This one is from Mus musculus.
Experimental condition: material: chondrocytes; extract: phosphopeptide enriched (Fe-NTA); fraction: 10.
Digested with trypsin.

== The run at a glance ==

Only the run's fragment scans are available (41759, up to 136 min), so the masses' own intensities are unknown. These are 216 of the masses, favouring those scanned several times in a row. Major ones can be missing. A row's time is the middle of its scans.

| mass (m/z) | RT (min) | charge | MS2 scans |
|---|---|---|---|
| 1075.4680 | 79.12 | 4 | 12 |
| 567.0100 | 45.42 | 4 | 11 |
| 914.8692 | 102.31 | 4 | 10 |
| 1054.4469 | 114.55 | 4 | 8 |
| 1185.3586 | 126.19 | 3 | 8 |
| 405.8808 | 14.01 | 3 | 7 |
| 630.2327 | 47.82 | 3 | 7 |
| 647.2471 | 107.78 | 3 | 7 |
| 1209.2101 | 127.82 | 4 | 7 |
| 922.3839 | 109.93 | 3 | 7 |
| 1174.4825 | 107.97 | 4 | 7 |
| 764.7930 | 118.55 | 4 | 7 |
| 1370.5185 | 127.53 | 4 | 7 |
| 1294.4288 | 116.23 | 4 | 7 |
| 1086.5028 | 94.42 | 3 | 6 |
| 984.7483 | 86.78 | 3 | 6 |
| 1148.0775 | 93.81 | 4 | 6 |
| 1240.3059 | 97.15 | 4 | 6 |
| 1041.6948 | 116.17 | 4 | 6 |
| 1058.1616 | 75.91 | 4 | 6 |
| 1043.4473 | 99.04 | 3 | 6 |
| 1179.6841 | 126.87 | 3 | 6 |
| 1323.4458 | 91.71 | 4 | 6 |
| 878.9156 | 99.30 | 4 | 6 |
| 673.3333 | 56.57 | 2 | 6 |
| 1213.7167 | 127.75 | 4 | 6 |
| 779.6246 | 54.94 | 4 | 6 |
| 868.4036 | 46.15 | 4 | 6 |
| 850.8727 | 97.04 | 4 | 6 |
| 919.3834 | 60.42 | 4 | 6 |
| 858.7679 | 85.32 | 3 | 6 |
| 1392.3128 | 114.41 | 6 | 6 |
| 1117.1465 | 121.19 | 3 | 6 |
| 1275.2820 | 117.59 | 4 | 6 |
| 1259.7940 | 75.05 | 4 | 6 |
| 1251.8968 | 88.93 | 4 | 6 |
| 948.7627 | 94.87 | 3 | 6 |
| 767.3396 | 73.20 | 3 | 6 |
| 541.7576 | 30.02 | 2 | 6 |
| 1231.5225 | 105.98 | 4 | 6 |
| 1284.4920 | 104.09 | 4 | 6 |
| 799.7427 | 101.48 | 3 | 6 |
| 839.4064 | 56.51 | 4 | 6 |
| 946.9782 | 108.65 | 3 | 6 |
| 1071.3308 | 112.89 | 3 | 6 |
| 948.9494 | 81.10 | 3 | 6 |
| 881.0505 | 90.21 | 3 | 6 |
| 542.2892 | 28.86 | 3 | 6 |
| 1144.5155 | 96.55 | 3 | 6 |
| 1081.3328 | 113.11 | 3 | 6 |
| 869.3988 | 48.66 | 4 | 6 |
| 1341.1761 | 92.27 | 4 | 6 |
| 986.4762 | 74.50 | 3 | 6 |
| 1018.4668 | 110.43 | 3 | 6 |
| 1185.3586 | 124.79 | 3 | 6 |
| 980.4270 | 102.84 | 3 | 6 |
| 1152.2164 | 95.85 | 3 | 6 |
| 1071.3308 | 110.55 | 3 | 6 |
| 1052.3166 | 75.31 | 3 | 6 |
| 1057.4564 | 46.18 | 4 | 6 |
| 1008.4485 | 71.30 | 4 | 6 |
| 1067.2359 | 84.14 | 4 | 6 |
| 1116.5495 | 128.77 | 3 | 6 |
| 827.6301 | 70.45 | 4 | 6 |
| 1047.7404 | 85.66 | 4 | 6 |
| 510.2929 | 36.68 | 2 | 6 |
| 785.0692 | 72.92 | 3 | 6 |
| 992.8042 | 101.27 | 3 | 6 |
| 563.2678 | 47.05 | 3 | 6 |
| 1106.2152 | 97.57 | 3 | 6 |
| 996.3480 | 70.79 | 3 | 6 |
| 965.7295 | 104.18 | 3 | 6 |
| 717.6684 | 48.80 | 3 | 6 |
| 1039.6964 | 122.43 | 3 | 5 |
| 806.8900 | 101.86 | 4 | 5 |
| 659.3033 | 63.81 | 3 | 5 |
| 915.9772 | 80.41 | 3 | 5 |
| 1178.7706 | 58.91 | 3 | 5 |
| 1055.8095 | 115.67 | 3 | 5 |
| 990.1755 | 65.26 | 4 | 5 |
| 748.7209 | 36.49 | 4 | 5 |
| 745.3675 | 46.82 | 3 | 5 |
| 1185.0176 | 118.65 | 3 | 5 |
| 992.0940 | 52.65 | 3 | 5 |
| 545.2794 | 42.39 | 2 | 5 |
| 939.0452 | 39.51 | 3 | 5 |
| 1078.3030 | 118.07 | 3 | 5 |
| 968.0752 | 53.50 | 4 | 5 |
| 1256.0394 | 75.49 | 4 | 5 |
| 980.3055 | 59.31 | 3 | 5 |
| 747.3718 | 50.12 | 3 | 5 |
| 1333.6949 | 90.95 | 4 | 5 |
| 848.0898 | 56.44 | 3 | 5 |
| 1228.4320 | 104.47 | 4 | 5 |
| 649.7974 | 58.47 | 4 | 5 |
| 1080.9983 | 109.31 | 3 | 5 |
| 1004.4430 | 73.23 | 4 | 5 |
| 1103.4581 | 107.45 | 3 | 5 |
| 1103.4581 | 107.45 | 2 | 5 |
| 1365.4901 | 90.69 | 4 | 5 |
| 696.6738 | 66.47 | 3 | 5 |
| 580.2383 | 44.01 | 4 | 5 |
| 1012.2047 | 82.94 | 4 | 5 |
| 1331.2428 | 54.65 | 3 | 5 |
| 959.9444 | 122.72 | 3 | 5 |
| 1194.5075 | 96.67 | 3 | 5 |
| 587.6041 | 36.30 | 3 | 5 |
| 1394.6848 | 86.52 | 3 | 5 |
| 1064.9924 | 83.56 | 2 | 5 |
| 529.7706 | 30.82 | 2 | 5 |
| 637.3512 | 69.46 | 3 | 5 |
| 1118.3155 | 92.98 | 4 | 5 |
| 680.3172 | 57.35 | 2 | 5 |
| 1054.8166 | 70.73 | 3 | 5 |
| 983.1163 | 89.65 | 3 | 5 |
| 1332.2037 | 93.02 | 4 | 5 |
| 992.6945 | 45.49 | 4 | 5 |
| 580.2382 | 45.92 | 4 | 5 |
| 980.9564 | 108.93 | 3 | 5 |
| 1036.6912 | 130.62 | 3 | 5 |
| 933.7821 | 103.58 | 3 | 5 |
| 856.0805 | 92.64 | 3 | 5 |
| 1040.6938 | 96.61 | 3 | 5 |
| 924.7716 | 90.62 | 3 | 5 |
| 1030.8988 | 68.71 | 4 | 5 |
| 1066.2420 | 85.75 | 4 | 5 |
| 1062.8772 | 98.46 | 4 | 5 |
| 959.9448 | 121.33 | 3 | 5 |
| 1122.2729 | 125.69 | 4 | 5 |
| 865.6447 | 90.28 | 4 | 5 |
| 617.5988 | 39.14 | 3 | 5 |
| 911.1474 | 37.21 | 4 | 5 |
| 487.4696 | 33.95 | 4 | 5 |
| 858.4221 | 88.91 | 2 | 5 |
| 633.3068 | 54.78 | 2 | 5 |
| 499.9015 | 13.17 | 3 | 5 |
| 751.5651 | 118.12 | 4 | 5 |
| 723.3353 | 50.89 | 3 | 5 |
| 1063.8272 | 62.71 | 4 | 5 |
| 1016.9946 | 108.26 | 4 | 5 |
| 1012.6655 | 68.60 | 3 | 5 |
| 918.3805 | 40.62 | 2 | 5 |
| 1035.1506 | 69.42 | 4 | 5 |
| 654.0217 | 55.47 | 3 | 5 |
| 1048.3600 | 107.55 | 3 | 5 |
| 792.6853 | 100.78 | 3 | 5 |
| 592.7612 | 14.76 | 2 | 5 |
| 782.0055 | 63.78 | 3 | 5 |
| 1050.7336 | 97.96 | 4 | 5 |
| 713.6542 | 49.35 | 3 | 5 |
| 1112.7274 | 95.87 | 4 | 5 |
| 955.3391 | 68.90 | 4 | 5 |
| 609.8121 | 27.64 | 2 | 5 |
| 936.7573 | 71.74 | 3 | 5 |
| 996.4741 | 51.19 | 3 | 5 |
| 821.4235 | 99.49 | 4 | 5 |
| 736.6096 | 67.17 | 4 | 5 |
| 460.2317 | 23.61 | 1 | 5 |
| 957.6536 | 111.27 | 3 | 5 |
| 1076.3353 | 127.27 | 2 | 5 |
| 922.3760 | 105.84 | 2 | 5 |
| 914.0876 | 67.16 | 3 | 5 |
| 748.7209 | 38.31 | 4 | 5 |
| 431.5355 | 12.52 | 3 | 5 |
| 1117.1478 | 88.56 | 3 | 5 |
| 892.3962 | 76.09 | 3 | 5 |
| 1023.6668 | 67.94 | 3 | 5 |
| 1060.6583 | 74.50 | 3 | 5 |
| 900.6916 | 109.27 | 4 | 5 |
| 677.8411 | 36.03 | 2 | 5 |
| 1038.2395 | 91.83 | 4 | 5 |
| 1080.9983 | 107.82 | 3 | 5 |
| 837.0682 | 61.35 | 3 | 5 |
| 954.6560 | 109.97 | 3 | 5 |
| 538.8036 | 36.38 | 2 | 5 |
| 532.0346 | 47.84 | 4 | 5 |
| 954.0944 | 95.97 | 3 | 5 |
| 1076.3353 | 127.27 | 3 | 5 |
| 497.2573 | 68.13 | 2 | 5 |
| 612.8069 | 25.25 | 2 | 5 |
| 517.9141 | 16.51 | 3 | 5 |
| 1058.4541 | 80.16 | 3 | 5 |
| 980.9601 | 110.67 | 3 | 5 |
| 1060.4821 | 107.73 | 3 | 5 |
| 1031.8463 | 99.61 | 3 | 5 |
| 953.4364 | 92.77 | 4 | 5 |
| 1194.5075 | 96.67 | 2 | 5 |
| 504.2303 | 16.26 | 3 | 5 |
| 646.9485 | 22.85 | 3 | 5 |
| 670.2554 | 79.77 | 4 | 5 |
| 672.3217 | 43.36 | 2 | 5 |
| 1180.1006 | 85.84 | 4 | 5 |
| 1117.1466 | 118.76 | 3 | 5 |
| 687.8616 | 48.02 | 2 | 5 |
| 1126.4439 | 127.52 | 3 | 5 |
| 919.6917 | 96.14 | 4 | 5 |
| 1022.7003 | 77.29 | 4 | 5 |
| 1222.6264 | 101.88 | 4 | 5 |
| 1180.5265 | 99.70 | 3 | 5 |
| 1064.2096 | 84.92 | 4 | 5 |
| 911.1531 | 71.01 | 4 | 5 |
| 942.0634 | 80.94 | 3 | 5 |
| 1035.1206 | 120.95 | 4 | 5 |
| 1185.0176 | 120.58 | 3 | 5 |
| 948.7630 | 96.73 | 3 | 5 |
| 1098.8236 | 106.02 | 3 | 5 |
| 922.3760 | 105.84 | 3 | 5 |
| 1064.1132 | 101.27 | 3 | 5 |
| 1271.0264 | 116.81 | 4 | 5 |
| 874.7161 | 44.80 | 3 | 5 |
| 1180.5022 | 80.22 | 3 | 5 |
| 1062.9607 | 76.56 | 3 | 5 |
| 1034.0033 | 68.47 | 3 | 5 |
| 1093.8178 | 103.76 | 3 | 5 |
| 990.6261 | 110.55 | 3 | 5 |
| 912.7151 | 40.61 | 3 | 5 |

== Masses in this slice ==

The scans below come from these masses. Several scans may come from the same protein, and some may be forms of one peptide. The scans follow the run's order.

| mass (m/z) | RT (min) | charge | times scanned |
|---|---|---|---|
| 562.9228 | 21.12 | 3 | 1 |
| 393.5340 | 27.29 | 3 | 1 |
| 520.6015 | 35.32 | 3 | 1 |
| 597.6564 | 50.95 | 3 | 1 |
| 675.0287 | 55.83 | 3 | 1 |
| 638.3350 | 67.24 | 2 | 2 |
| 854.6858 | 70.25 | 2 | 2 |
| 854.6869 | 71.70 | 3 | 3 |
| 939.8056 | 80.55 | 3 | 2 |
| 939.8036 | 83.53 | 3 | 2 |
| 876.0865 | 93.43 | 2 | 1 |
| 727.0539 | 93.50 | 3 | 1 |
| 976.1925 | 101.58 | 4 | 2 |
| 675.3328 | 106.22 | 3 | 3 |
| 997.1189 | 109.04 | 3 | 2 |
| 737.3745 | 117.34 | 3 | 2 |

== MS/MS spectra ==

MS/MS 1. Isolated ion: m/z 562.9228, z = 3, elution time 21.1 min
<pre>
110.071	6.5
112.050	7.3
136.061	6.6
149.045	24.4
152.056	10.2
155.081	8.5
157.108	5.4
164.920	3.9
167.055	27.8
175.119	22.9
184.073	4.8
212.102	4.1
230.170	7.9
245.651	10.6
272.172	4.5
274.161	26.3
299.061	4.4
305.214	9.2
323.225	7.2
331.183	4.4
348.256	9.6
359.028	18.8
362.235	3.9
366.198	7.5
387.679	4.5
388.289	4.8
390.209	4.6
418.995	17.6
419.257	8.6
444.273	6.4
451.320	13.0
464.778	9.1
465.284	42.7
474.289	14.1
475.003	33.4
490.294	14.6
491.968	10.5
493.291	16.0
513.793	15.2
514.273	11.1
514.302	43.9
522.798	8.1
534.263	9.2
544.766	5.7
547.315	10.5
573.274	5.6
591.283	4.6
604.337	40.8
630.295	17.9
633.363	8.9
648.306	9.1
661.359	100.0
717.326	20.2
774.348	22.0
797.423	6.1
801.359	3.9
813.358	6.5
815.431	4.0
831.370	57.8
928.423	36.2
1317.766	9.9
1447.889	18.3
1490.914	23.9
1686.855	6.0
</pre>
Assigned peaks:
| m/z | ion |
|---|---|
| 175.119 | y1+ +R |
| 390.209 | y3+ +SQ |
| 534.263 | y5+ +GS |
| 591.283 | y6+ +G |
| 648.306 | y7+ +G |
| 362.235 | b1+ +(tmtpro)-G |
| 419.257 | b2+ +G |
| 490.294 | b3+ +A |
| 547.315 | b4+ +G |
| 604.337 | b5+ +G |
| 661.359 | b6+ +G |
| 815.431 | b8+ +PG |
| 157.108 | y1-H2O+ |
| 573.274 | y6-H2O+ |
| 630.295 | y7-H2O+ |
| 717.326 | y8-H3PO4+ |
| 774.348 | y9-H3PO4+ |
| 387.679 | y9-H3PO4++ |
| 831.370 | y10-H3PO4+ |
| 928.423 | y11-H3PO4+ |
| 797.423 | b8-H2O+ |
| 633.363 | a6+ |
| 155.081 | GP internal |
| 212.102 | GGP internal |
| 305.214 | intact tag |
Plausible peptides:
  (tmtpro)-GGAGGGPGGS(ph)GGGSSQR, confident
Protein: Phosphofurin acidic cluster sorting protein 1 (Pacs1, Q8K212)

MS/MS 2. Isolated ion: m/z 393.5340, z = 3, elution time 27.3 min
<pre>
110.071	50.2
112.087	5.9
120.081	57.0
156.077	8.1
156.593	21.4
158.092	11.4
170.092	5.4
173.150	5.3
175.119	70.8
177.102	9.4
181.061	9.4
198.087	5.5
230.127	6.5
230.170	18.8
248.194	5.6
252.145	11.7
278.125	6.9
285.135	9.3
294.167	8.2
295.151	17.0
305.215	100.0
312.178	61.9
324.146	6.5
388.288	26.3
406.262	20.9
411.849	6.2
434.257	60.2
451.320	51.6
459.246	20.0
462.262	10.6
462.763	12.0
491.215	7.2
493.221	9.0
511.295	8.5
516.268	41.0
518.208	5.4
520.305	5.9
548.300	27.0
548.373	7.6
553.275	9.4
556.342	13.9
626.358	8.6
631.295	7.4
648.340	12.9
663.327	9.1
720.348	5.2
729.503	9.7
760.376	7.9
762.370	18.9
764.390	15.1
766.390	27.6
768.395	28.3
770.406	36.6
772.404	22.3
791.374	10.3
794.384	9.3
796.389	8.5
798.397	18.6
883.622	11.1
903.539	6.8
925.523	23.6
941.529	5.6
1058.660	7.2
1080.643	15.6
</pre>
Assigned peaks:
| m/z | ion |
|---|---|
| 175.119 | y1+ +R |
| 312.178 | y2+ +H |
| 156.593 | y2++ |
| 459.246 | y3+ +F |
| 230.127 | y3++ |
| 516.268 | y4+ +G |
| 631.295 | y5+ +D |
| 434.257 | b1+ +(tmtpro)-E |
| 548.300 | b2+ +N |
| 663.327 | b3+ +D |
| 720.348 | b4+ +G |
| 158.092 | y1-NH3+ |
| 294.167 | y2-H2O+ |
| 295.151 | y2-NH3+ |
| 406.262 | a1+ |
| 520.305 | a2+ |
| 285.135 | FH internal |
| 110.071 | H immonium |
| 112.087 | R-NH3 immonium |
| 120.081 | F immonium |
| 305.215 | intact tag |
Plausible peptides:
  (tmtpro)-ENDGFHR, confident
Protein: Procollagen-lysine,2-oxoglutarate 5-dioxygenase 2 (Plod2, Q9R0B9)

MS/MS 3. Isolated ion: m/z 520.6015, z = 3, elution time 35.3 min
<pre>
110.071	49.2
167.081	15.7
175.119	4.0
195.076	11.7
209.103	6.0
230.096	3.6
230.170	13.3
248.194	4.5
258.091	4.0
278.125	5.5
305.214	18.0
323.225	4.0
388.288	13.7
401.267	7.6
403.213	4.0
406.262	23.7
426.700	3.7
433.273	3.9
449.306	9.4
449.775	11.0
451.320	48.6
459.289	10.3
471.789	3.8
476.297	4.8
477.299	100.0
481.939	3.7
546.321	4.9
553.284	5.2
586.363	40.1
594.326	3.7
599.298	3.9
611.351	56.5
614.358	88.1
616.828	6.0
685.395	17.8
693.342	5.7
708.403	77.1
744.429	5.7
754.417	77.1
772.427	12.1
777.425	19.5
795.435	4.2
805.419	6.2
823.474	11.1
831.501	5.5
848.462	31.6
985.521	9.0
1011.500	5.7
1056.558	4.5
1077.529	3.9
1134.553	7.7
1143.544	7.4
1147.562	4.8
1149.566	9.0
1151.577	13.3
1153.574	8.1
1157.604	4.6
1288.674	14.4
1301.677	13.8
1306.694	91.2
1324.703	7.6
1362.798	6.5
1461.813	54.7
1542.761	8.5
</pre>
Assigned peaks:
| m/z | ion |
|---|---|
| 451.320 | y1+ +K(tmtpro) |
| 611.351 | y2+ +C(cam) |
| 708.403 | y3+ +P |
| 406.262 | b1+ +(tmtpro)-T |
| 477.299 | b2+ +A |
| 614.358 | b3+ +H |
| 685.395 | b4+ +A |
| 426.700 | b5++ +S(ph) |
| 594.326 | y2-NH3+ |
| 777.425 | y4-H3PO4+ |
| 848.462 | y5-H3PO4+ |
| 985.521 | y6-H3PO4+ |
| 1056.558 | y7-H3PO4+ |
| 459.289 | b2-H2O+ |
| 754.417 | b5-H3PO4+ |
| 1011.500 | b7-H3PO4+ |
| 449.306 | a2+ |
| 586.363 | a3+ |
| 209.103 | AH internal |
| 230.096 | PC(cam)-CO internal |
| 258.091 | PC(cam) internal |
| 110.071 | H immonium |
| 305.214 | intact tag |
Plausible peptides:
  (tmtpro)-TAHAS(ph)PC(cam)K(tmtpro), confident
Protein: Retinoic acid-induced protein 1 (Rai1, Q61818)

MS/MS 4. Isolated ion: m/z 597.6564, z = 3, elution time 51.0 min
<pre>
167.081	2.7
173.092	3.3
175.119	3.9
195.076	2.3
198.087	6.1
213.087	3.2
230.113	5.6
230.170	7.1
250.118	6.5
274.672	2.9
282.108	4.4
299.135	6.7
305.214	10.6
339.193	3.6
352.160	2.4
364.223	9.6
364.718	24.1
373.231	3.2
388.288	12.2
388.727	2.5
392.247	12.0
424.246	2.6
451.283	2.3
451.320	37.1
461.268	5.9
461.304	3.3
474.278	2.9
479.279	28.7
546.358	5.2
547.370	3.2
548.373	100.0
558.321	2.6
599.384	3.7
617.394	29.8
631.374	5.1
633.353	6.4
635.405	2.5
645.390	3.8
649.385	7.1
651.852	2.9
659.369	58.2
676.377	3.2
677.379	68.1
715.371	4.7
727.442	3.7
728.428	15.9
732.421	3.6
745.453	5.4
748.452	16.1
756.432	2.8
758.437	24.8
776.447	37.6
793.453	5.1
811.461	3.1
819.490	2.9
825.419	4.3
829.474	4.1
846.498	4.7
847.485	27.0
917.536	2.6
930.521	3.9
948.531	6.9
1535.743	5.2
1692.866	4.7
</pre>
Assigned peaks:
| m/z | ion |
|---|---|
| 451.320 | y1+ +K(tmtpro) |
| 548.373 | y2+ +P |
| 715.371 | y3+ +S(ph) |
| 392.247 | b1+ +(tmtpro)-S |
| 479.279 | b2+ +S |
| 677.379 | b4+ +PT |
| 776.447 | b5+ +V |
| 847.485 | b6+ +A |
| 948.531 | b7+ +T |
| 617.394 | y3-H3PO4+ |
| 745.453 | y4-H3PO4+ |
| 825.419 | y4-H2O+ |
| 373.231 | y4-H3PO4++ |
| 846.498 | y5-H3PO4+ |
| 917.536 | y6-H3PO4+ |
| 461.268 | b2-H2O+ |
| 558.321 | b3-H2O+ |
| 659.369 | b4-H2O+ |
| 758.437 | b5-H2O+ |
| 829.474 | b6-H2O+ |
| 930.521 | b7-H2O+ |
| 451.283 | a2+ |
| 649.385 | a4+ |
| 748.452 | a5+ |
| 819.490 | a6+ |
| 173.092 | AT internal |
| 230.113 | TQ internal |
| 305.214 | intact tag |
Plausible peptides:
  (tmtpro)-SSPTVATQS(ph)PK(tmtpro), confident
Protein: Probable ATP-dependent RNA helicase DDX20 (Ddx20, Q9JJY4)

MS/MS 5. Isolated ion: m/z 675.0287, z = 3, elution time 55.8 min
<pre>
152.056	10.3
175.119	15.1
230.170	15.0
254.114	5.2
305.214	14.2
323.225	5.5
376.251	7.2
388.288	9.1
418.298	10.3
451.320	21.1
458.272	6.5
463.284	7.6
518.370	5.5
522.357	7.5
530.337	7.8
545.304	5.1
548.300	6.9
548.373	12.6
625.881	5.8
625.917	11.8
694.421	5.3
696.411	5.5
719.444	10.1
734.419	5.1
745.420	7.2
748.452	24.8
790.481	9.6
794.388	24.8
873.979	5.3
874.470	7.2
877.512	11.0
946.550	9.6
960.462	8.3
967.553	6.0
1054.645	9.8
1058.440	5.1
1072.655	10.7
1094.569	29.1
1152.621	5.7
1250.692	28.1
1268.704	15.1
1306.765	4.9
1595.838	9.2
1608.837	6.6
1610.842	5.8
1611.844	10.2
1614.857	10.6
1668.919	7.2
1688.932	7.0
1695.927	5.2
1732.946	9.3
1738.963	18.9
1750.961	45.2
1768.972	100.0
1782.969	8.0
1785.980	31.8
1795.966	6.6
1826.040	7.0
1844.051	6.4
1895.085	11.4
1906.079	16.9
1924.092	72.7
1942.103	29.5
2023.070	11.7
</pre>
Assigned peaks:
| m/z | ion |
|---|---|
| 175.119 | y1+ +R |
| 458.272 | y4+ +PSV |
| 545.304 | y5+ +S |
| 745.420 | y7+ +SL |
| 874.470 | y8+ +E |
| 1306.765 | y9+ +K(tmtpro) |
| 376.251 | b1+ +(tmtpro)-A |
| 463.284 | b2+ +S |
| 734.419 | b9-H3PO4++ |
| 2023.070 | precursor+ |
| 305.214 | intact tag |
Plausible peptides:
  (tmtpro)-ASS(ph)SK(tmtpro)ESLSPSVR, tentative
  (tmtpro)-ASSS(ph)K(tmtpro)ESLSPSVR, tentative
Protein: Coiled-coil and C2 domain-containing protein 1B (Cc2d1b, Q8BRN9)

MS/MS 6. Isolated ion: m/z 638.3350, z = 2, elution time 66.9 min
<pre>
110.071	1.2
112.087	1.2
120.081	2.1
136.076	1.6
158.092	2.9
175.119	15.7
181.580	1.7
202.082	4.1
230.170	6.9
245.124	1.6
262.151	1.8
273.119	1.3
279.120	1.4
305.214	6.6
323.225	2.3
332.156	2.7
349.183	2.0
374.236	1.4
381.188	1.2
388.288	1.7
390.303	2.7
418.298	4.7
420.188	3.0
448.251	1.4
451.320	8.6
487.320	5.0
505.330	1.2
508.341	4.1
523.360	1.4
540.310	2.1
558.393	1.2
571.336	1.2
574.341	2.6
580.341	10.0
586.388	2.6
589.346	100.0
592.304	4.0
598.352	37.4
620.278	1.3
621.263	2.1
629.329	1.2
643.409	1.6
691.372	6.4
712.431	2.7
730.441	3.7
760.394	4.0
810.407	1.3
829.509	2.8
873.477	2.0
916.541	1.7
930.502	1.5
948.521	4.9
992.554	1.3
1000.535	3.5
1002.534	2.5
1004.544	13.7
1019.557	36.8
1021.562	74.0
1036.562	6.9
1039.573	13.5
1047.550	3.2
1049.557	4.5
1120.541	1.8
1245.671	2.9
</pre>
Assigned peaks:
| m/z | ion |
|---|---|
| 175.119 | y1+ +R |
| 262.151 | y2+ +S |
| 349.183 | y3+ +S |
| 448.251 | y4+ +V |
| 592.304 | y6+ +GS |
| 691.372 | y7+ +V |
| 418.298 | b1+ +(tmtpro)-L |
| 158.092 | y1-NH3+ |
| 245.124 | y2-NH3+ |
| 332.156 | y3-NH3+ |
| 760.394 | y8-H3PO4+ |
| 487.320 | b2-H3PO4+ |
| 586.388 | b3-H3PO4+ |
| 643.409 | b4-H3PO4+ |
| 730.441 | b5-H3PO4+ |
| 810.407 | b5-H2O+ |
| 829.509 | b6-H3PO4+ |
| 916.541 | b7-H3PO4+ |
| 390.303 | a1+ |
| 589.346 | precursor-H3PO4++ |
| 629.329 | precursor-H2O++ |
| 112.087 | R-NH3 immonium |
| 305.214 | intact tag |
Plausible peptides:
  (tmtpro)-LS(ph)VGSVSSR, confident
Protein: Transcription initiation factor TFIID subunit 9 (Taf9, Q8VI33)

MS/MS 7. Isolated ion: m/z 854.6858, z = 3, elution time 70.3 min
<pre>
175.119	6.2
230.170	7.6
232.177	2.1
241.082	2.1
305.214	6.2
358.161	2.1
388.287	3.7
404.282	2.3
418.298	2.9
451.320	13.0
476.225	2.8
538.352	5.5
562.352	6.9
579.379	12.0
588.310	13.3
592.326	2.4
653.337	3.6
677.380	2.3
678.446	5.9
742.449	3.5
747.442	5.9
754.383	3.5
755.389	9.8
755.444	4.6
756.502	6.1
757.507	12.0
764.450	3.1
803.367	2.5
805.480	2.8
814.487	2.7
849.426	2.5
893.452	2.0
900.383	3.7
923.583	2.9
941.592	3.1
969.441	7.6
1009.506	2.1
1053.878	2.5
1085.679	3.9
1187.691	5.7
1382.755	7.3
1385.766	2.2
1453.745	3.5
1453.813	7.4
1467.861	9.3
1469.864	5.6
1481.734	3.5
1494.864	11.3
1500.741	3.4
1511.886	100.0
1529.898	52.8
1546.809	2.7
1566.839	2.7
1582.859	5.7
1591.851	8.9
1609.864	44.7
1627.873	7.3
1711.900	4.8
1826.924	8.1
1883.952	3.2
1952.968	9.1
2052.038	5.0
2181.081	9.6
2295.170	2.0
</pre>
Assigned peaks:
| m/z | ion |
|---|---|
| 175.119 | y1+ +R |
| 476.225 | y3+ +WD |
| 803.367 | y6+ +PTE |
| 404.282 | b1+ +(tmtpro)-V |
| 562.352 | b3+ +SA |
| 677.380 | b4+ +D |
| 893.452 | b6+ +SE |
| 969.441 | y8-H3PO4+ |
| 305.214 | intact tag |
Plausible peptides:
  (tmtpro)-VSADSEEDNDEPS(ph)PTEWDR, fairly confident
Protein: WASP homolog-associated protein with actin, membranes and microtubules (Whamm, Q571B6)

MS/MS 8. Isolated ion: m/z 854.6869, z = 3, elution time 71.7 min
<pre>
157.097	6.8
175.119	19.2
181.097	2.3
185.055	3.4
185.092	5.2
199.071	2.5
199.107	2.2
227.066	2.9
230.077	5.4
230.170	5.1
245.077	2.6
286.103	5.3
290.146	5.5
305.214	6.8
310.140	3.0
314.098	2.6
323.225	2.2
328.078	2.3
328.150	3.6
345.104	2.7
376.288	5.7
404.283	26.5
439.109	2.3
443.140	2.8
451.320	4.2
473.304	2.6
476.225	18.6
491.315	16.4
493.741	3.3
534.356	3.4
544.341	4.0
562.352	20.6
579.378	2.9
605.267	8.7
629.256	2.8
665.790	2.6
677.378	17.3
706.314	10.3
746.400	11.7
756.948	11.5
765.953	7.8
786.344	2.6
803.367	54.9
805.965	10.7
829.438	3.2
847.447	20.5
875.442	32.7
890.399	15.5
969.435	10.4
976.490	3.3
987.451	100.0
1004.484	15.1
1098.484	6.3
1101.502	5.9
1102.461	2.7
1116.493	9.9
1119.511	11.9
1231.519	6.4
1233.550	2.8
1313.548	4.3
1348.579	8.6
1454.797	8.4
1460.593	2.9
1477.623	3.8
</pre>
Same precursor as scan 7. A modification may sit on another residue here, which would move the fragments between the two sites. Recurring here: scan 7's b1+, b3+, b4+, y1+, y3+ and y6+.
Assigned peaks:
| m/z | ion |
|---|---|
| 175.119 | y1+ +R |
| 290.146 | y2+ +D |
| 476.225 | y3+ +W |
| 605.267 | y4+ +E |
| 706.314 | y5+ +T |
| 803.367 | y6+ +P |
| 890.399 | y7+ +S |
| 987.451 | y8+ +P |
| 1116.493 | y9+ +E |
| 1231.519 | y10+ +D |
| 1460.593 | y12+ +DN |
| 404.283 | b1+ +(tmtpro)-V |
| 491.315 | b2+ +S |
| 562.352 | b3+ +A |
| 677.378 | b4+ +D |
| 1102.461 | b7+ +S(ph)EE |
| 786.344 | y6-NH3+ |
| 969.435 | y8-H2O+ |
| 1098.484 | y9-H2O+ |
| 473.304 | b2-H2O+ |
| 544.341 | b3-H2O+ |
| 746.400 | b5-H3PO4+ |
| 875.442 | b6-H3PO4+ |
| 1004.484 | b7-H3PO4+ |
| 1119.511 | b8-H3PO4+ |
| 1233.550 | b9-H3PO4+ |
| 1348.579 | b10-H3PO4+ |
| 1477.623 | b11-H3PO4+ |
| 376.288 | a1+ |
| 534.356 | a3+ |
| 157.097 | PS-CO internal |
| 181.097 | PT-H2O internal |
| 185.092 | PS internal |
| 199.107 | PT internal |
| 227.066 | ED-H2O internal |
| 230.077 | DN internal |
| 245.077 | ED internal |
| 310.140 | PTE-H2O internal |
| 328.150 | PTE internal |
| 345.104 | DND internal |
| 629.256 | PTEWD internal |
| 305.214 | intact tag |
Plausible peptides:
  (tmtpro)-VSADS(ph)EEDNDEPSPTEWDR, confident
Protein: WASP homolog-associated protein with actin, membranes and microtubules (Whamm, Q571B6)

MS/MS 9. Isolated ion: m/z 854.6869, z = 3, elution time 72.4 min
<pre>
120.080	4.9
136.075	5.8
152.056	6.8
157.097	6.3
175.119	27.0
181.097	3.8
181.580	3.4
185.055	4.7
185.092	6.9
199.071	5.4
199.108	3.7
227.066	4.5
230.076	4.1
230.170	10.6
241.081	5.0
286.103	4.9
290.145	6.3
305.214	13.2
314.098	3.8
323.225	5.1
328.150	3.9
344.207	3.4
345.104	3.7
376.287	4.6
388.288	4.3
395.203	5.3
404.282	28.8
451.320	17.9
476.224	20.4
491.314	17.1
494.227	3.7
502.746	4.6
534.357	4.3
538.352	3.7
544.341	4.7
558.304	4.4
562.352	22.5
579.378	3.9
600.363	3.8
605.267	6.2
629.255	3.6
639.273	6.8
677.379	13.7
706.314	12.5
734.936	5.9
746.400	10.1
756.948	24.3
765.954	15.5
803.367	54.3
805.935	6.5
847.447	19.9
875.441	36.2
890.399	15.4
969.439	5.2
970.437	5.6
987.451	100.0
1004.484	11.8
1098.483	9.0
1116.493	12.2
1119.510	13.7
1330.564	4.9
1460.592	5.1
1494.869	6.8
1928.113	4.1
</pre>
Same precursor as scan 8. The peaks in common include scan 8's y3+, y4+, y5+, y6+, y7+, y8+, y9+ and y12+.
Assigned peaks:
| m/z | ion |
|---|---|
| 175.119 | y1+ +R |
| 290.145 | y2+ +D |
| 476.224 | y3+ +W |
| 605.267 | y4+ +E |
| 706.314 | y5+ +T |
| 803.367 | y6+ +P |
| 890.399 | y7+ +S |
| 987.451 | y8+ +P |
| 494.227 | y8++ |
| 1116.493 | y9+ +E |
| 1460.592 | y12+ +DND |
| 404.282 | b1+ +(tmtpro)-V |
| 491.314 | b2+ +S |
| 562.352 | b3+ +A |
| 677.379 | b4+ +D |
| 969.439 | y8-H2O+ |
| 1098.483 | y9-H2O+ |
| 544.341 | b3-H2O+ |
| 746.400 | b5-H3PO4+ |
| 875.441 | b6-H3PO4+ |
| 1004.484 | b7-H3PO4+ |
| 1119.510 | b8-H3PO4+ |
| 376.287 | a1+ |
| 534.357 | a3+ |
| 157.097 | PS-CO internal |
| 181.097 | PT-H2O internal |
| 185.092 | PS internal |
| 199.108 | PT internal |
| 230.076 | DN internal |
| 328.150 | PTE internal |
| 345.104 | DND internal |
| 629.255 | PTEWD internal |
| 305.214 | intact tag |
| 970.437 | y8-H2O+ isotope |
Plausible peptides:
  (tmtpro)-VSADS(ph)EEDNDEPSPTEWDR, confident
Protein: WASP homolog-associated protein with actin, membranes and microtubules (Whamm, Q571B6)

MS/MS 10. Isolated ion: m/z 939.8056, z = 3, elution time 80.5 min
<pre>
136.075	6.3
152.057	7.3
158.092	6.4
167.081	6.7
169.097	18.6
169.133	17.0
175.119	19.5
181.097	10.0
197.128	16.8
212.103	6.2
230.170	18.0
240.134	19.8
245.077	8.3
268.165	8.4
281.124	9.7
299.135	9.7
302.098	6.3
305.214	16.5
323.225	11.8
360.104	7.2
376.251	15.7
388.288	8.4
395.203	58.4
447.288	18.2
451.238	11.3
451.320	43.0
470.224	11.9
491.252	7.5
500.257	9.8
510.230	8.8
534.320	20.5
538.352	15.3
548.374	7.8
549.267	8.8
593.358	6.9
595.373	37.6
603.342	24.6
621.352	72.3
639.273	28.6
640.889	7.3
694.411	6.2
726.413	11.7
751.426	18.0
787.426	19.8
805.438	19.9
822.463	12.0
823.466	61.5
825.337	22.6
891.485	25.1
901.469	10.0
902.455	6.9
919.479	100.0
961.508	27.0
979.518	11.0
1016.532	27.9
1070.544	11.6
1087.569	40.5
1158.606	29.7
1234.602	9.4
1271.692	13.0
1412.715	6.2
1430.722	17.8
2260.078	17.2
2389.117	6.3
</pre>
Assigned peaks:
| m/z | ion |
|---|---|
| 451.320 | y1+ +K(tmtpro) |
| 538.352 | y2+ +S |
| 595.373 | y3+ +G |
| 726.413 | y4+ +M |
| 823.466 | y5+ +P |
| 376.251 | b1+ +(tmtpro)-A |
| 447.288 | b2+ +A |
| 534.320 | b3+ +S |
| 621.352 | b4+ +S |
| 805.438 | b6+ +PS |
| 919.479 | b7+ +N |
| 1016.532 | b8+ +P |
| 1087.569 | b9+ +A |
| 1158.606 | b10+ +A |
| 1271.692 | b11+ +L |
| 979.518 | y7-H3PO4+ |
| 603.342 | b4-H2O+ |
| 787.426 | b6-H2O+ |
| 901.469 | b7-H2O+ |
| 902.455 | b7-NH3+ |
| 1070.544 | b9-NH3+ |
| 593.358 | a4+ |
| 891.485 | a7+ |
| 169.097 | PA internal |
| 169.133 | PV-CO internal |
| 197.128 | PV internal |
| 212.103 | NP internal |
| 240.134 | PAA internal |
| 268.165 | PVA internal |
| 281.124 | PSN-H2O internal |
| 299.135 | PSN internal |
| 470.224 | PVASD internal |
| 305.214 | intact tag |
Plausible peptides:
  (tmtpro)-AASSPSNPAALPVASDSS(ph)PMGSK(tmtpro), leaning
  (tmtpro)-AASSPSNPAALPVASDS(ph)SPMGSK(tmtpro), doubtful
Protein: Retinoic acid-induced protein 1 (Rai1, Q61818)

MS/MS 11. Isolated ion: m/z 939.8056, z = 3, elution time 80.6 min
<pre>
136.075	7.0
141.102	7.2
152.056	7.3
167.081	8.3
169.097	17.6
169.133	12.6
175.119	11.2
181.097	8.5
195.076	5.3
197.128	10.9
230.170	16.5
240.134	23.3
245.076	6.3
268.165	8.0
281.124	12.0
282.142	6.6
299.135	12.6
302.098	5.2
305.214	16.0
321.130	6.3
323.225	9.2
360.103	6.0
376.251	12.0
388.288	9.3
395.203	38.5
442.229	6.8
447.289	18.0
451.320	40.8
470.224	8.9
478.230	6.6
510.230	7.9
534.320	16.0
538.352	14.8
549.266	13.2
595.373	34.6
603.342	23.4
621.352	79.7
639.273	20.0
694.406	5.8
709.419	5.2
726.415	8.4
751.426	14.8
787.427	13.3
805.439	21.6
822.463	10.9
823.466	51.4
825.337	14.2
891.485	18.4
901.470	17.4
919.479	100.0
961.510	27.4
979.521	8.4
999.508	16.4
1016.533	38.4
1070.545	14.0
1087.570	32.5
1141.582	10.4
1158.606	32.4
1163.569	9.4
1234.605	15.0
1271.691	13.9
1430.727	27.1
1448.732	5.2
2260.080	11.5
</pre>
Assigned peaks:
| m/z | ion |
|---|---|
| 451.320 | y1+ +K(tmtpro) |
| 538.352 | y2+ +S |
| 595.373 | y3+ +G |
| 726.415 | y4+ +M |
| 823.466 | y5+ +P |
| 376.251 | b1+ +(tmtpro)-A |
| 447.289 | b2+ +A |
| 534.320 | b3+ +S |
| 621.352 | b4+ +S |
| 805.439 | b6+ +PS |
| 919.479 | b7+ +N |
| 1016.533 | b8+ +P |
| 1087.570 | b9+ +A |
| 1158.606 | b10+ +A |
| 1271.691 | b11+ +L |
| 979.521 | y7-H3PO4+ |
| 1448.732 | y12-H3PO4+ |
| 603.342 | b4-H2O+ |
| 787.427 | b6-H2O+ |
| 901.470 | b7-H2O+ |
| 999.508 | b8-NH3+ |
| 1070.545 | b9-NH3+ |
| 1141.582 | b10-NH3+ |
| 891.485 | a7+ |
| 141.102 | PA-CO internal |
| 169.097 | PA internal |
| 169.133 | PV-CO internal |
| 197.128 | PV internal |
| 240.134 | PAA internal |
| 268.165 | PVA internal |
| 281.124 | PSN-H2O internal |
| 299.135 | PSN internal |
| 470.224 | PVASD internal |
| 305.214 | intact tag |
Plausible peptides:
  (tmtpro)-AASSPSNPAALPVASDSS(ph)PMGSK(tmtpro), leaning
  (tmtpro)-AASSPSNPAALPVASDS(ph)SPMGSK(tmtpro), doubtful
Protein: Retinoic acid-induced protein 1 (Rai1, Q61818)

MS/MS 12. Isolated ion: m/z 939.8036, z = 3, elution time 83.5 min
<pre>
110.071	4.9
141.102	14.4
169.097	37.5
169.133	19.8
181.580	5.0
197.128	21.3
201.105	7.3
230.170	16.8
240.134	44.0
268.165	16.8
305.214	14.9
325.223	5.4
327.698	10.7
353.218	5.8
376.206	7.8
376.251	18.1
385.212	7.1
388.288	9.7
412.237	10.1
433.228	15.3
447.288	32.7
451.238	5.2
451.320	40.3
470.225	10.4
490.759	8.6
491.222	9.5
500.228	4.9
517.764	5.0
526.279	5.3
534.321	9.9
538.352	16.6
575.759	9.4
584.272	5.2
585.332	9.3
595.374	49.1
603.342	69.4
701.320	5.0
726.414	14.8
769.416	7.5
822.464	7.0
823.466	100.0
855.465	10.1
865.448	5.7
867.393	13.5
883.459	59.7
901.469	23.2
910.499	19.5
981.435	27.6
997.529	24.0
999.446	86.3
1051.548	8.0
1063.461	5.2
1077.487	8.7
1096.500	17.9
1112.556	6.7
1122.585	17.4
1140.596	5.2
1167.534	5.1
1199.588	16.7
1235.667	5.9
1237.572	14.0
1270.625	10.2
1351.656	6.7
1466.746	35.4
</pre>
Assigned peaks:
| m/z | ion |
|---|---|
| 451.320 | y1+ +K(tmtpro) |
| 538.352 | y2+ +S |
| 595.374 | y3+ +G |
| 726.414 | y4+ +M |
| 823.466 | y5+ +P |
| 412.237 | y5++ |
| 910.499 | y6+ +S |
| 997.529 | y7+ +S |
| 1112.556 | y8+ +D |
| 1199.588 | y9+ +S |
| 1270.625 | y10+ +A |
| 1466.746 | y12+ +PV |
| 376.251 | b1+ +(tmtpro)-A |
| 447.288 | b2+ +A |
| 534.321 | b3+ +S |
| 701.320 | b4+ +S(ph) |
| 999.446 | b7+ +PSN |
| 1096.500 | b8+ +P |
| 1167.534 | b9+ +A |
| 1351.656 | b11+ +AL |
| 490.759 | y7-NH3++ |
| 603.342 | b4-H3PO4+ |
| 867.393 | b6-H2O+ |
| 901.469 | b7-H3PO4+ |
| 981.435 | b7-H2O+ |
| 1140.596 | b10-H3PO4+ |
| 141.102 | PA-CO internal |
| 169.097 | PA internal |
| 169.133 | PV-CO internal |
| 197.128 | PV internal |
| 240.134 | PAA internal |
| 268.165 | PVA internal |
| 353.218 | PAAL internal |
| 470.225 | PVASD internal |
| 305.214 | intact tag |
Plausible peptides:
  (tmtpro)-AASS(ph)PSNPAALPVASDSSPMGSK(tmtpro), confident
Protein: Retinoic acid-induced protein 1 (Rai1, Q61818)

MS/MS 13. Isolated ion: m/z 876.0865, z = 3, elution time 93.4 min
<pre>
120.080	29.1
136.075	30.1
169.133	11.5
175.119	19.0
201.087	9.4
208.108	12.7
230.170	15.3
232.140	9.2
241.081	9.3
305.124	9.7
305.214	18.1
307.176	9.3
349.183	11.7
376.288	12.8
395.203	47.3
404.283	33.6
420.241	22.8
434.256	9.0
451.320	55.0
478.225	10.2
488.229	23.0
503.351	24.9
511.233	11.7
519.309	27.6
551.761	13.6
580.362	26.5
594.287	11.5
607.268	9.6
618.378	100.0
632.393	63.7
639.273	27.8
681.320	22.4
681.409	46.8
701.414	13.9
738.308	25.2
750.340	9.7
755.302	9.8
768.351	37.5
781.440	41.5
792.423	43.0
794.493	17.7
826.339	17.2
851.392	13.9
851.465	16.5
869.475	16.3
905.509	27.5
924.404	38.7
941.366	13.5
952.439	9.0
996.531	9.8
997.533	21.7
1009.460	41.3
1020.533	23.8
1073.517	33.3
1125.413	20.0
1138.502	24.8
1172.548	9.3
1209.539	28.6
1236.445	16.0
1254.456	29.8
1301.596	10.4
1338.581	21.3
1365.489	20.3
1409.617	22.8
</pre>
Assigned peaks:
| m/z | ion |
|---|---|
| 451.320 | y1+ +K(tmtpro) |
| 580.362 | y2+ +E |
| 681.409 | y3+ +T |
| 794.493 | y4+ +L |
| 420.241 | b1+ +(tmtpro)-D |
| 519.309 | b2+ +V |
| 632.393 | b3+ +I |
| 792.423 | b4+ +C(cam) |
| 905.509 | b5+ +I |
| 1020.533 | b6+ +D |
| 305.214 | intact tag |
Plausible peptides:
  (tmtpro)-DVIC(cam)IDNDS(ph)ASEELTEK(tmtpro), tentative
  (tmtpro)-DVIC(cam)IDNDSAS(ph)EELTEK(tmtpro), tentative
Protein: RecQ-like DNA helicase BLM (Blm, O88700)

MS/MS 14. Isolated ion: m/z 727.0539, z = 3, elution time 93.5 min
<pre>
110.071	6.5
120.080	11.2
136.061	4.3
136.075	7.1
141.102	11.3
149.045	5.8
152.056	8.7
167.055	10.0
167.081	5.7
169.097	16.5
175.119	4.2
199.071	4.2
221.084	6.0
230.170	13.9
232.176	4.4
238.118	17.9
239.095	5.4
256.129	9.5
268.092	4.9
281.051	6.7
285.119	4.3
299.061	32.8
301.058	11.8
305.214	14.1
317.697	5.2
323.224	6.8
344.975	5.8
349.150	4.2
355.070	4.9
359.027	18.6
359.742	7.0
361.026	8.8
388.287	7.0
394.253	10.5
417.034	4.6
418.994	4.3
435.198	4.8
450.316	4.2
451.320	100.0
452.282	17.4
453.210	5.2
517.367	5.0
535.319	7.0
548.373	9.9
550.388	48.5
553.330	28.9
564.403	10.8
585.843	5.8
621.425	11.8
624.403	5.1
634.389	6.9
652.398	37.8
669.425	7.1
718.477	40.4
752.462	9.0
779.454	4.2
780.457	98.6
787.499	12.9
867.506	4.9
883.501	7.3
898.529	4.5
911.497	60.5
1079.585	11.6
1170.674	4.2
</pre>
Assigned peaks:
| m/z | ion |
|---|---|
| 451.320 | y1+ +K(tmtpro) |
| 550.388 | y2+ +V |
| 621.425 | y3+ +A |
| 718.477 | y4+ +P |
| 359.742 | y4++ |
| 452.282 | b1+ +(tmtpro)-F |
| 553.330 | b2+ +T |
| 652.398 | b3+ +V |
| 780.457 | b4+ +Q |
| 911.497 | b5+ +M |
| 1079.585 | b7+ +PA |
| 787.499 | y5-H3PO4+ |
| 394.253 | y5-H3PO4++ |
| 1170.674 | y9-H3PO4+ |
| 585.843 | y9-H3PO4++ |
| 535.319 | b2-H2O+ |
| 634.389 | b3-H2O+ |
| 624.403 | a3+ |
| 752.462 | a4+ |
| 883.501 | a5+ |
| 141.102 | PA-CO internal |
| 169.097 | PA internal |
| 238.118 | PAS-H2O internal |
| 256.129 | PAS internal |
| 120.080 | F immonium |
| 305.214 | intact tag |
Plausible peptides:
  (tmtpro)-FTVQMPASQS(ph)PAVK(tmtpro), confident
Protein: Transcription initiation factor TFIID subunit 9 (Taf9, Q8VI33)

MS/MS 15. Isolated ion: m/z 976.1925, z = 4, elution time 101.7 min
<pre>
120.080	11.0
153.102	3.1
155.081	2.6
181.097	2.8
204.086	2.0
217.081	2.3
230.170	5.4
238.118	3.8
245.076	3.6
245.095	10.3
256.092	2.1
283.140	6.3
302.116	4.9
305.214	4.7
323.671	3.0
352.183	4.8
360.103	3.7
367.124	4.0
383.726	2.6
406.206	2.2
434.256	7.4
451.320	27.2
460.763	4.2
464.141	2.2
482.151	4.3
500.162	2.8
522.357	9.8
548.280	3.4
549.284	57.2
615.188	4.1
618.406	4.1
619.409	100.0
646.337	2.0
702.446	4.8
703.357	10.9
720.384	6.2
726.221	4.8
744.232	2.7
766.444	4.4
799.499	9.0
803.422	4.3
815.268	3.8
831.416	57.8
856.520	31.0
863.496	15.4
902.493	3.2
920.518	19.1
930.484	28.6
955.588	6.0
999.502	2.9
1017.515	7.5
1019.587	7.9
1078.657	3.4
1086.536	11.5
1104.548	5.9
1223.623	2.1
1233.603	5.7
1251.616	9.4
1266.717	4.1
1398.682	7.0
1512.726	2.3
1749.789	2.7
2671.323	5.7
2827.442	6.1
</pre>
Assigned peaks:
| m/z | ion |
|---|---|
| 451.320 | y1+ +K(tmtpro) |
| 522.357 | y2+ +A |
| 619.409 | y3+ +P |
| 766.444 | y4+ +M(ox) |
| 383.726 | y4++ |
| 863.496 | y5+ +P |
| 920.518 | y6+ +G |
| 460.763 | y6++ |
| 1019.587 | y7+ +V |
| 434.256 | b1+ +(tmtpro)-E |
| 549.284 | b2+ +D |
| 646.337 | b3+ +P |
| 703.357 | b4+ +G |
| 831.416 | b5+ +Q |
| 930.484 | b6+ +V |
| 1017.515 | b7+ +S |
| 1104.548 | b8+ +S |
| 1251.616 | b9+ +F |
| 1398.682 | b10+ +F |
| 1512.726 | b11+ +N |
| 702.446 | y4-CH4SO+ |
| 799.499 | y5-CH4SO+ |
| 856.520 | y6-CH4SO+ |
| 955.588 | y7-CH4SO+ |
| 999.502 | b7-H2O+ |
| 1086.536 | b8-H2O+ |
| 1233.603 | b9-H2O+ |
| 803.422 | a5+ |
| 902.493 | a6+ |
| 1223.623 | a9+ |
| 155.081 | PG internal |
| 217.081 | ES internal |
| 245.076 | ED internal |
| 245.095 | PM(ox) internal |
| 283.140 | PGQ internal |
| 302.116 | GPM(ox) internal |
| 360.103 | DED internal |
| 120.080 | F immonium |
| 305.214 | intact tag |
Plausible peptides:
  (tmtpro)-EDPGQVSSFFNS(ph)EEAESGEDEDIVGPM(ox)PAK(tmtpro), tentative
  (tmtpro)-EDPGQVSSFFNSEEAES(ph)GEDEDIVGPM(ox)PAK(tmtpro), tentative
Protein: GPALPP motifs-containing protein 1 (Gpalpp1, Q69ZC8)

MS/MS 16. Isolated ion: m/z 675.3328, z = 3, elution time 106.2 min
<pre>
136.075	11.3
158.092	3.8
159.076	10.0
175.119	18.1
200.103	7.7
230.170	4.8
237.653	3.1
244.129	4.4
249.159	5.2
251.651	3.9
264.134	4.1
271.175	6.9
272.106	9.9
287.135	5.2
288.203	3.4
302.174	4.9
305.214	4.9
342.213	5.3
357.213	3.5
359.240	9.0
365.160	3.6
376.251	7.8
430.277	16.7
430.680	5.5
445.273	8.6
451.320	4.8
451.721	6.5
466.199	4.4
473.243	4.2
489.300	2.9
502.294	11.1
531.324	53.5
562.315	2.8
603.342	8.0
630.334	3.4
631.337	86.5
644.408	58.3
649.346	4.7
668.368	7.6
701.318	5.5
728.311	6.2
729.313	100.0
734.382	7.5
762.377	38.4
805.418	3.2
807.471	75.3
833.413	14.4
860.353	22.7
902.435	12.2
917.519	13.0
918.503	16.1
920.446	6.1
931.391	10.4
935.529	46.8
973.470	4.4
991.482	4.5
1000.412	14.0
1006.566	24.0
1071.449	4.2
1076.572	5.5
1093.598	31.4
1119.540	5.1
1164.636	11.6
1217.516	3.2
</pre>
Assigned peaks:
| m/z | ion |
|---|---|
| 175.119 | y1+ +R |
| 288.203 | y2+ +L |
| 359.240 | y3+ +A |
| 430.277 | y4+ +A |
| 531.324 | y5+ +T |
| 644.408 | y6+ +I |
| 807.471 | y7+ +Y |
| 935.529 | y8+ +Q |
| 1006.566 | y9+ +A |
| 1093.598 | y10+ +S |
| 1164.636 | y11+ +A |
| 376.251 | b1+ +(tmtpro)-A |
| 729.313 | b4+ +S(ph)GE |
| 860.353 | b5+ +M |
| 931.391 | b6+ +A |
| 1217.516 | b9+ +SAQ |
| 158.092 | y1-NH3+ |
| 271.175 | y2-NH3+ |
| 342.213 | y3-NH3+ |
| 917.519 | y8-H2O+ |
| 918.503 | y8-NH3+ |
| 1076.572 | y10-NH3+ |
| 445.273 | b2-H3PO4+ |
| 502.294 | b3-H3PO4+ |
| 631.337 | b4-H3PO4+ |
| 762.377 | b5-H3PO4+ |
| 833.413 | b6-H3PO4+ |
| 920.446 | b7-H3PO4+ |
| 1000.412 | b7-H2O+ |
| 991.482 | b8-H3PO4+ |
| 1071.449 | b8-H2O+ |
| 1119.540 | b9-H3PO4+ |
| 701.318 | a4+ |
| 159.076 | AS internal |
| 200.103 | AQ internal |
| 244.129 | TAA internal |
| 287.135 | SAQ internal |
| 357.213 | ITAA internal |
| 136.075 | Y immonium |
| 305.214 | intact tag |
Plausible peptides:
  (tmtpro)-AS(ph)GEMASAQYITAALR, confident
Protein: Ubiquitin carboxyl-terminal hydrolase 14 (Usp14, Q9JMA1)

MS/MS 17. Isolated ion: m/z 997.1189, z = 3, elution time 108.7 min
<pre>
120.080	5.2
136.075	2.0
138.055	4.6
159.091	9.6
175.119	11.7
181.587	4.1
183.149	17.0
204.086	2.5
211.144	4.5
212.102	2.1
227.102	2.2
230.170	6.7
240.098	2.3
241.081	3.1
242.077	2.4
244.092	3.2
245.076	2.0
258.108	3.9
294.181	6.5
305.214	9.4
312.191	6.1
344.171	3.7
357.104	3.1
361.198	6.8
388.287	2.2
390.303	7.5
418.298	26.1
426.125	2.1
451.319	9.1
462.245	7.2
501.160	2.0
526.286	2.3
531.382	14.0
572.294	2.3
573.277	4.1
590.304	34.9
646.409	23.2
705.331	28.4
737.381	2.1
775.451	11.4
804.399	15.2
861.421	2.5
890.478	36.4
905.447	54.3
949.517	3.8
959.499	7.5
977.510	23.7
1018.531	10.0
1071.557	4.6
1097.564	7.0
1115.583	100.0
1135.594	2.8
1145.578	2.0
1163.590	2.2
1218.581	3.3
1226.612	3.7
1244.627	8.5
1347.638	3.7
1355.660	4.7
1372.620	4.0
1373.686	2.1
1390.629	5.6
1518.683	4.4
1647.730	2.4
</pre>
Assigned peaks:
| m/z | ion |
|---|---|
| 175.119 | y1+ +R |
| 361.198 | y2+ +W |
| 462.245 | y3+ +T |
| 590.304 | y4+ +Q |
| 705.331 | y5+ +D |
| 804.399 | y6+ +V |
| 905.447 | y7+ +T |
| 1018.531 | y8+ +I |
| 1115.583 | y9+ +P |
| 1244.627 | y10+ +E |
| 418.298 | b1+ +(tmtpro)-I |
| 531.382 | b2+ +L |
| 646.409 | b3+ +D |
| 775.451 | b4+ +E |
| 890.478 | b5+ +D |
| 977.510 | b6+ +S |
| 1163.590 | b7+ +W |
| 344.171 | y2-NH3+ |
| 572.294 | y4-H2O+ |
| 573.277 | y4-NH3+ |
| 1097.564 | y9-H2O+ |
| 1226.612 | y10-H2O+ |
| 1355.660 | y11-NH3+ |
| 959.499 | b6-H2O+ |
| 1145.578 | b7-H2O+ |
| 1347.638 | b9-H3PO4+ |
| 1647.730 | b12-H3PO4+ |
| 390.303 | a1+ |
| 949.517 | a6+ |
| 1135.594 | a7+ |
| 183.149 | PI-CO internal |
| 211.144 | PI internal |
| 227.102 | EP internal |
| 240.098 | QE-H2O internal |
| 244.092 | DQ internal |
| 245.076 | DE internal |
| 258.108 | QE internal |
| 294.181 | PIT-H2O internal |
| 312.191 | PIT internal |
| 526.286 | PITVD internal |
| 159.091 | W immonium |
| 305.214 | intact tag |
Plausible peptides:
  (tmtpro)-ILDEDSWS(ph)DGDQEPITVDQTWR, confident
Protein: KAT8 regulatory NSL complex subunit 2 (Kansl2, Q8BQR4)

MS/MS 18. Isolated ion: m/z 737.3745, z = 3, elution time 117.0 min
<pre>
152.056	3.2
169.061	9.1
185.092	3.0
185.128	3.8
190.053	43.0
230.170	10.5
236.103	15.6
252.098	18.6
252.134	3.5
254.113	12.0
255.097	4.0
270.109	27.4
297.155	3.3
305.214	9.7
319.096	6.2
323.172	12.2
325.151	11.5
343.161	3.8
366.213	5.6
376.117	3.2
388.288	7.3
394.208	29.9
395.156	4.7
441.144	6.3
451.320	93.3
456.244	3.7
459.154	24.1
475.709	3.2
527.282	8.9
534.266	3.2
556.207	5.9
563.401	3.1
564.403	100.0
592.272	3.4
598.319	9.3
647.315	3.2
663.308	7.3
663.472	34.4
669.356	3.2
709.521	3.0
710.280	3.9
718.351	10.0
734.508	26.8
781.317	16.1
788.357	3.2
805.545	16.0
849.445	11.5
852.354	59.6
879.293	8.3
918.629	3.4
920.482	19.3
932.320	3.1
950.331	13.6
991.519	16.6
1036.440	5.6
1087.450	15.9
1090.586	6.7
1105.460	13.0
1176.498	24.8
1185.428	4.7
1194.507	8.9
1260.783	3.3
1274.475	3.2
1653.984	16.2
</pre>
Assigned peaks:
| m/z | ion |
|---|---|
| 451.320 | y1+ +K(tmtpro) |
| 564.403 | y2+ +L |
| 663.472 | y3+ +V |
| 734.508 | y4+ +A |
| 805.545 | y5+ +A |
| 918.629 | y6+ +L |
| 1260.783 | y10+ |
| 1653.984 | y15+ |
| 190.053 | b1+ +(ac)-M(ox) |
| 319.096 | b2+ +E |
| 376.117 | b3+ +G |
| 879.293 | b8+ |
| 950.331 | b9+ +A |
| 255.097 | b2-CH4SO+ |
| 459.154 | b4-H3PO4+ |
| 556.207 | b5-H3PO4+ |
| 710.280 | b7-H3PO4+ |
| 781.317 | b8-H3PO4+ |
| 852.354 | b9-H3PO4+ |
| 932.320 | b9-H2O+ |
| 1036.440 | b11-H3PO4+ |
| 1194.507 | b13-H3PO4+ |
| 1274.475 | b13-H2O+ |
| 185.092 | PS internal |
| 185.128 | AL internal |
| 252.134 | PPG internal |
| 297.155 | PGAA internal |
| 323.172 | PPGA internal |
| 343.161 | APSS internal |
| 394.208 | PPGAA internal |
| 456.244 | PSSAL internal |
| 527.282 | PSSALA internal |
| 305.214 | intact tag |
Plausible peptides:
  (ac)-M(ox)EGT(ph)PPGAAPSSALAAVLK(tmtpro), confident
Protein: Deoxyhypusine synthase (Dhps, Q3TXU5)

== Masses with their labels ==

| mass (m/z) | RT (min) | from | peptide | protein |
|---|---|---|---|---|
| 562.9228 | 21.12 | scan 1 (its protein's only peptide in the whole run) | (tmtpro)-GGAGGGPGGS(ph)GGGSSQR | Pacs1 (rests on one peptide) |
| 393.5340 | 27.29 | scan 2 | (tmtpro)-ENDGFHR | Plod2 |
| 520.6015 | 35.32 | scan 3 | (tmtpro)-TAHAS(ph)PC(cam)K(tmtpro) | Rai1 |
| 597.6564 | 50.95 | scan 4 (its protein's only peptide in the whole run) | (tmtpro)-SSPTVATQS(ph)PK(tmtpro) | Ddx20 (rests on one peptide) |
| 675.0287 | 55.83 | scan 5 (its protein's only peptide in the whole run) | (tmtpro)-ASS(ph)SK(tmtpro)ESLSPSVR (site uncertain) | Cc2d1b (rests on one peptide) |
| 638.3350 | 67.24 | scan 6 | (tmtpro)-LS(ph)VGSVSSR | Taf9 |
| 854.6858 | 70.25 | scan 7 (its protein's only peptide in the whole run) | (tmtpro)-VSADSEEDNDEPS(ph)PTEWDR | Whamm (rests on one peptide) |
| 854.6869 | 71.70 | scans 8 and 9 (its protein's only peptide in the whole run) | (tmtpro)-VSADS(ph)EEDNDEPSPTEWDR | Whamm (rests on one peptide) |
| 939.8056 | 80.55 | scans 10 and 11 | (tmtpro)-AASSPSNPAALPVASDSS(ph)PMGSK(tmtpro) (site uncertain) | Rai1 |
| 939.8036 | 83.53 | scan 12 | (tmtpro)-AASS(ph)PSNPAALPVASDSSPMGSK(tmtpro) | Rai1 |
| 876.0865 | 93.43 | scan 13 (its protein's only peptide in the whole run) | (tmtpro)-DVIC(cam)IDNDS(ph)ASEELTEK(tmtpro) (site uncertain) | Blm (rests on one peptide) |
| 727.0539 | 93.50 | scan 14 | (tmtpro)-FTVQMPASQS(ph)PAVK(tmtpro) | Taf9 |
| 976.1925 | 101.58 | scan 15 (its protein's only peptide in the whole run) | (tmtpro)-EDPGQVSSFFNS(ph)EEAESGEDEDIVGPM(ox)PAK(tmtpro) (site uncertain) | Gpalpp1 (rests on one peptide) |
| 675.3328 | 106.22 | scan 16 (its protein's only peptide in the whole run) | (tmtpro)-AS(ph)GEMASAQYITAALR | Usp14 (rests on one peptide) |
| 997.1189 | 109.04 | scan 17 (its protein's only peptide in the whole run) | (tmtpro)-ILDEDSWS(ph)DGDQEPITVDQTWR | Kansl2 (rests on one peptide) |
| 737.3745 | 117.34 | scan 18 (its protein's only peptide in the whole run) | (ac)-M(ox)EGT(ph)PPGAAPSSALAAVLK(tmtpro) | Dhps (rests on one peptide) |

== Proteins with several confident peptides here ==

- Scans 3, 10, 11 and 12: 2 peptides of Retinoic acid-induced protein 1 (Rai1, Q61818). These scans cover residues 1088-1110 and 1516-1523 of its 1889 residues.
- Scans 6 and 14: 2 peptides of Transcription initiation factor TFIID subunit 9 (Taf9, Q8VI33). These scans cover residues 148-156 and 187-200 of its 264 residues.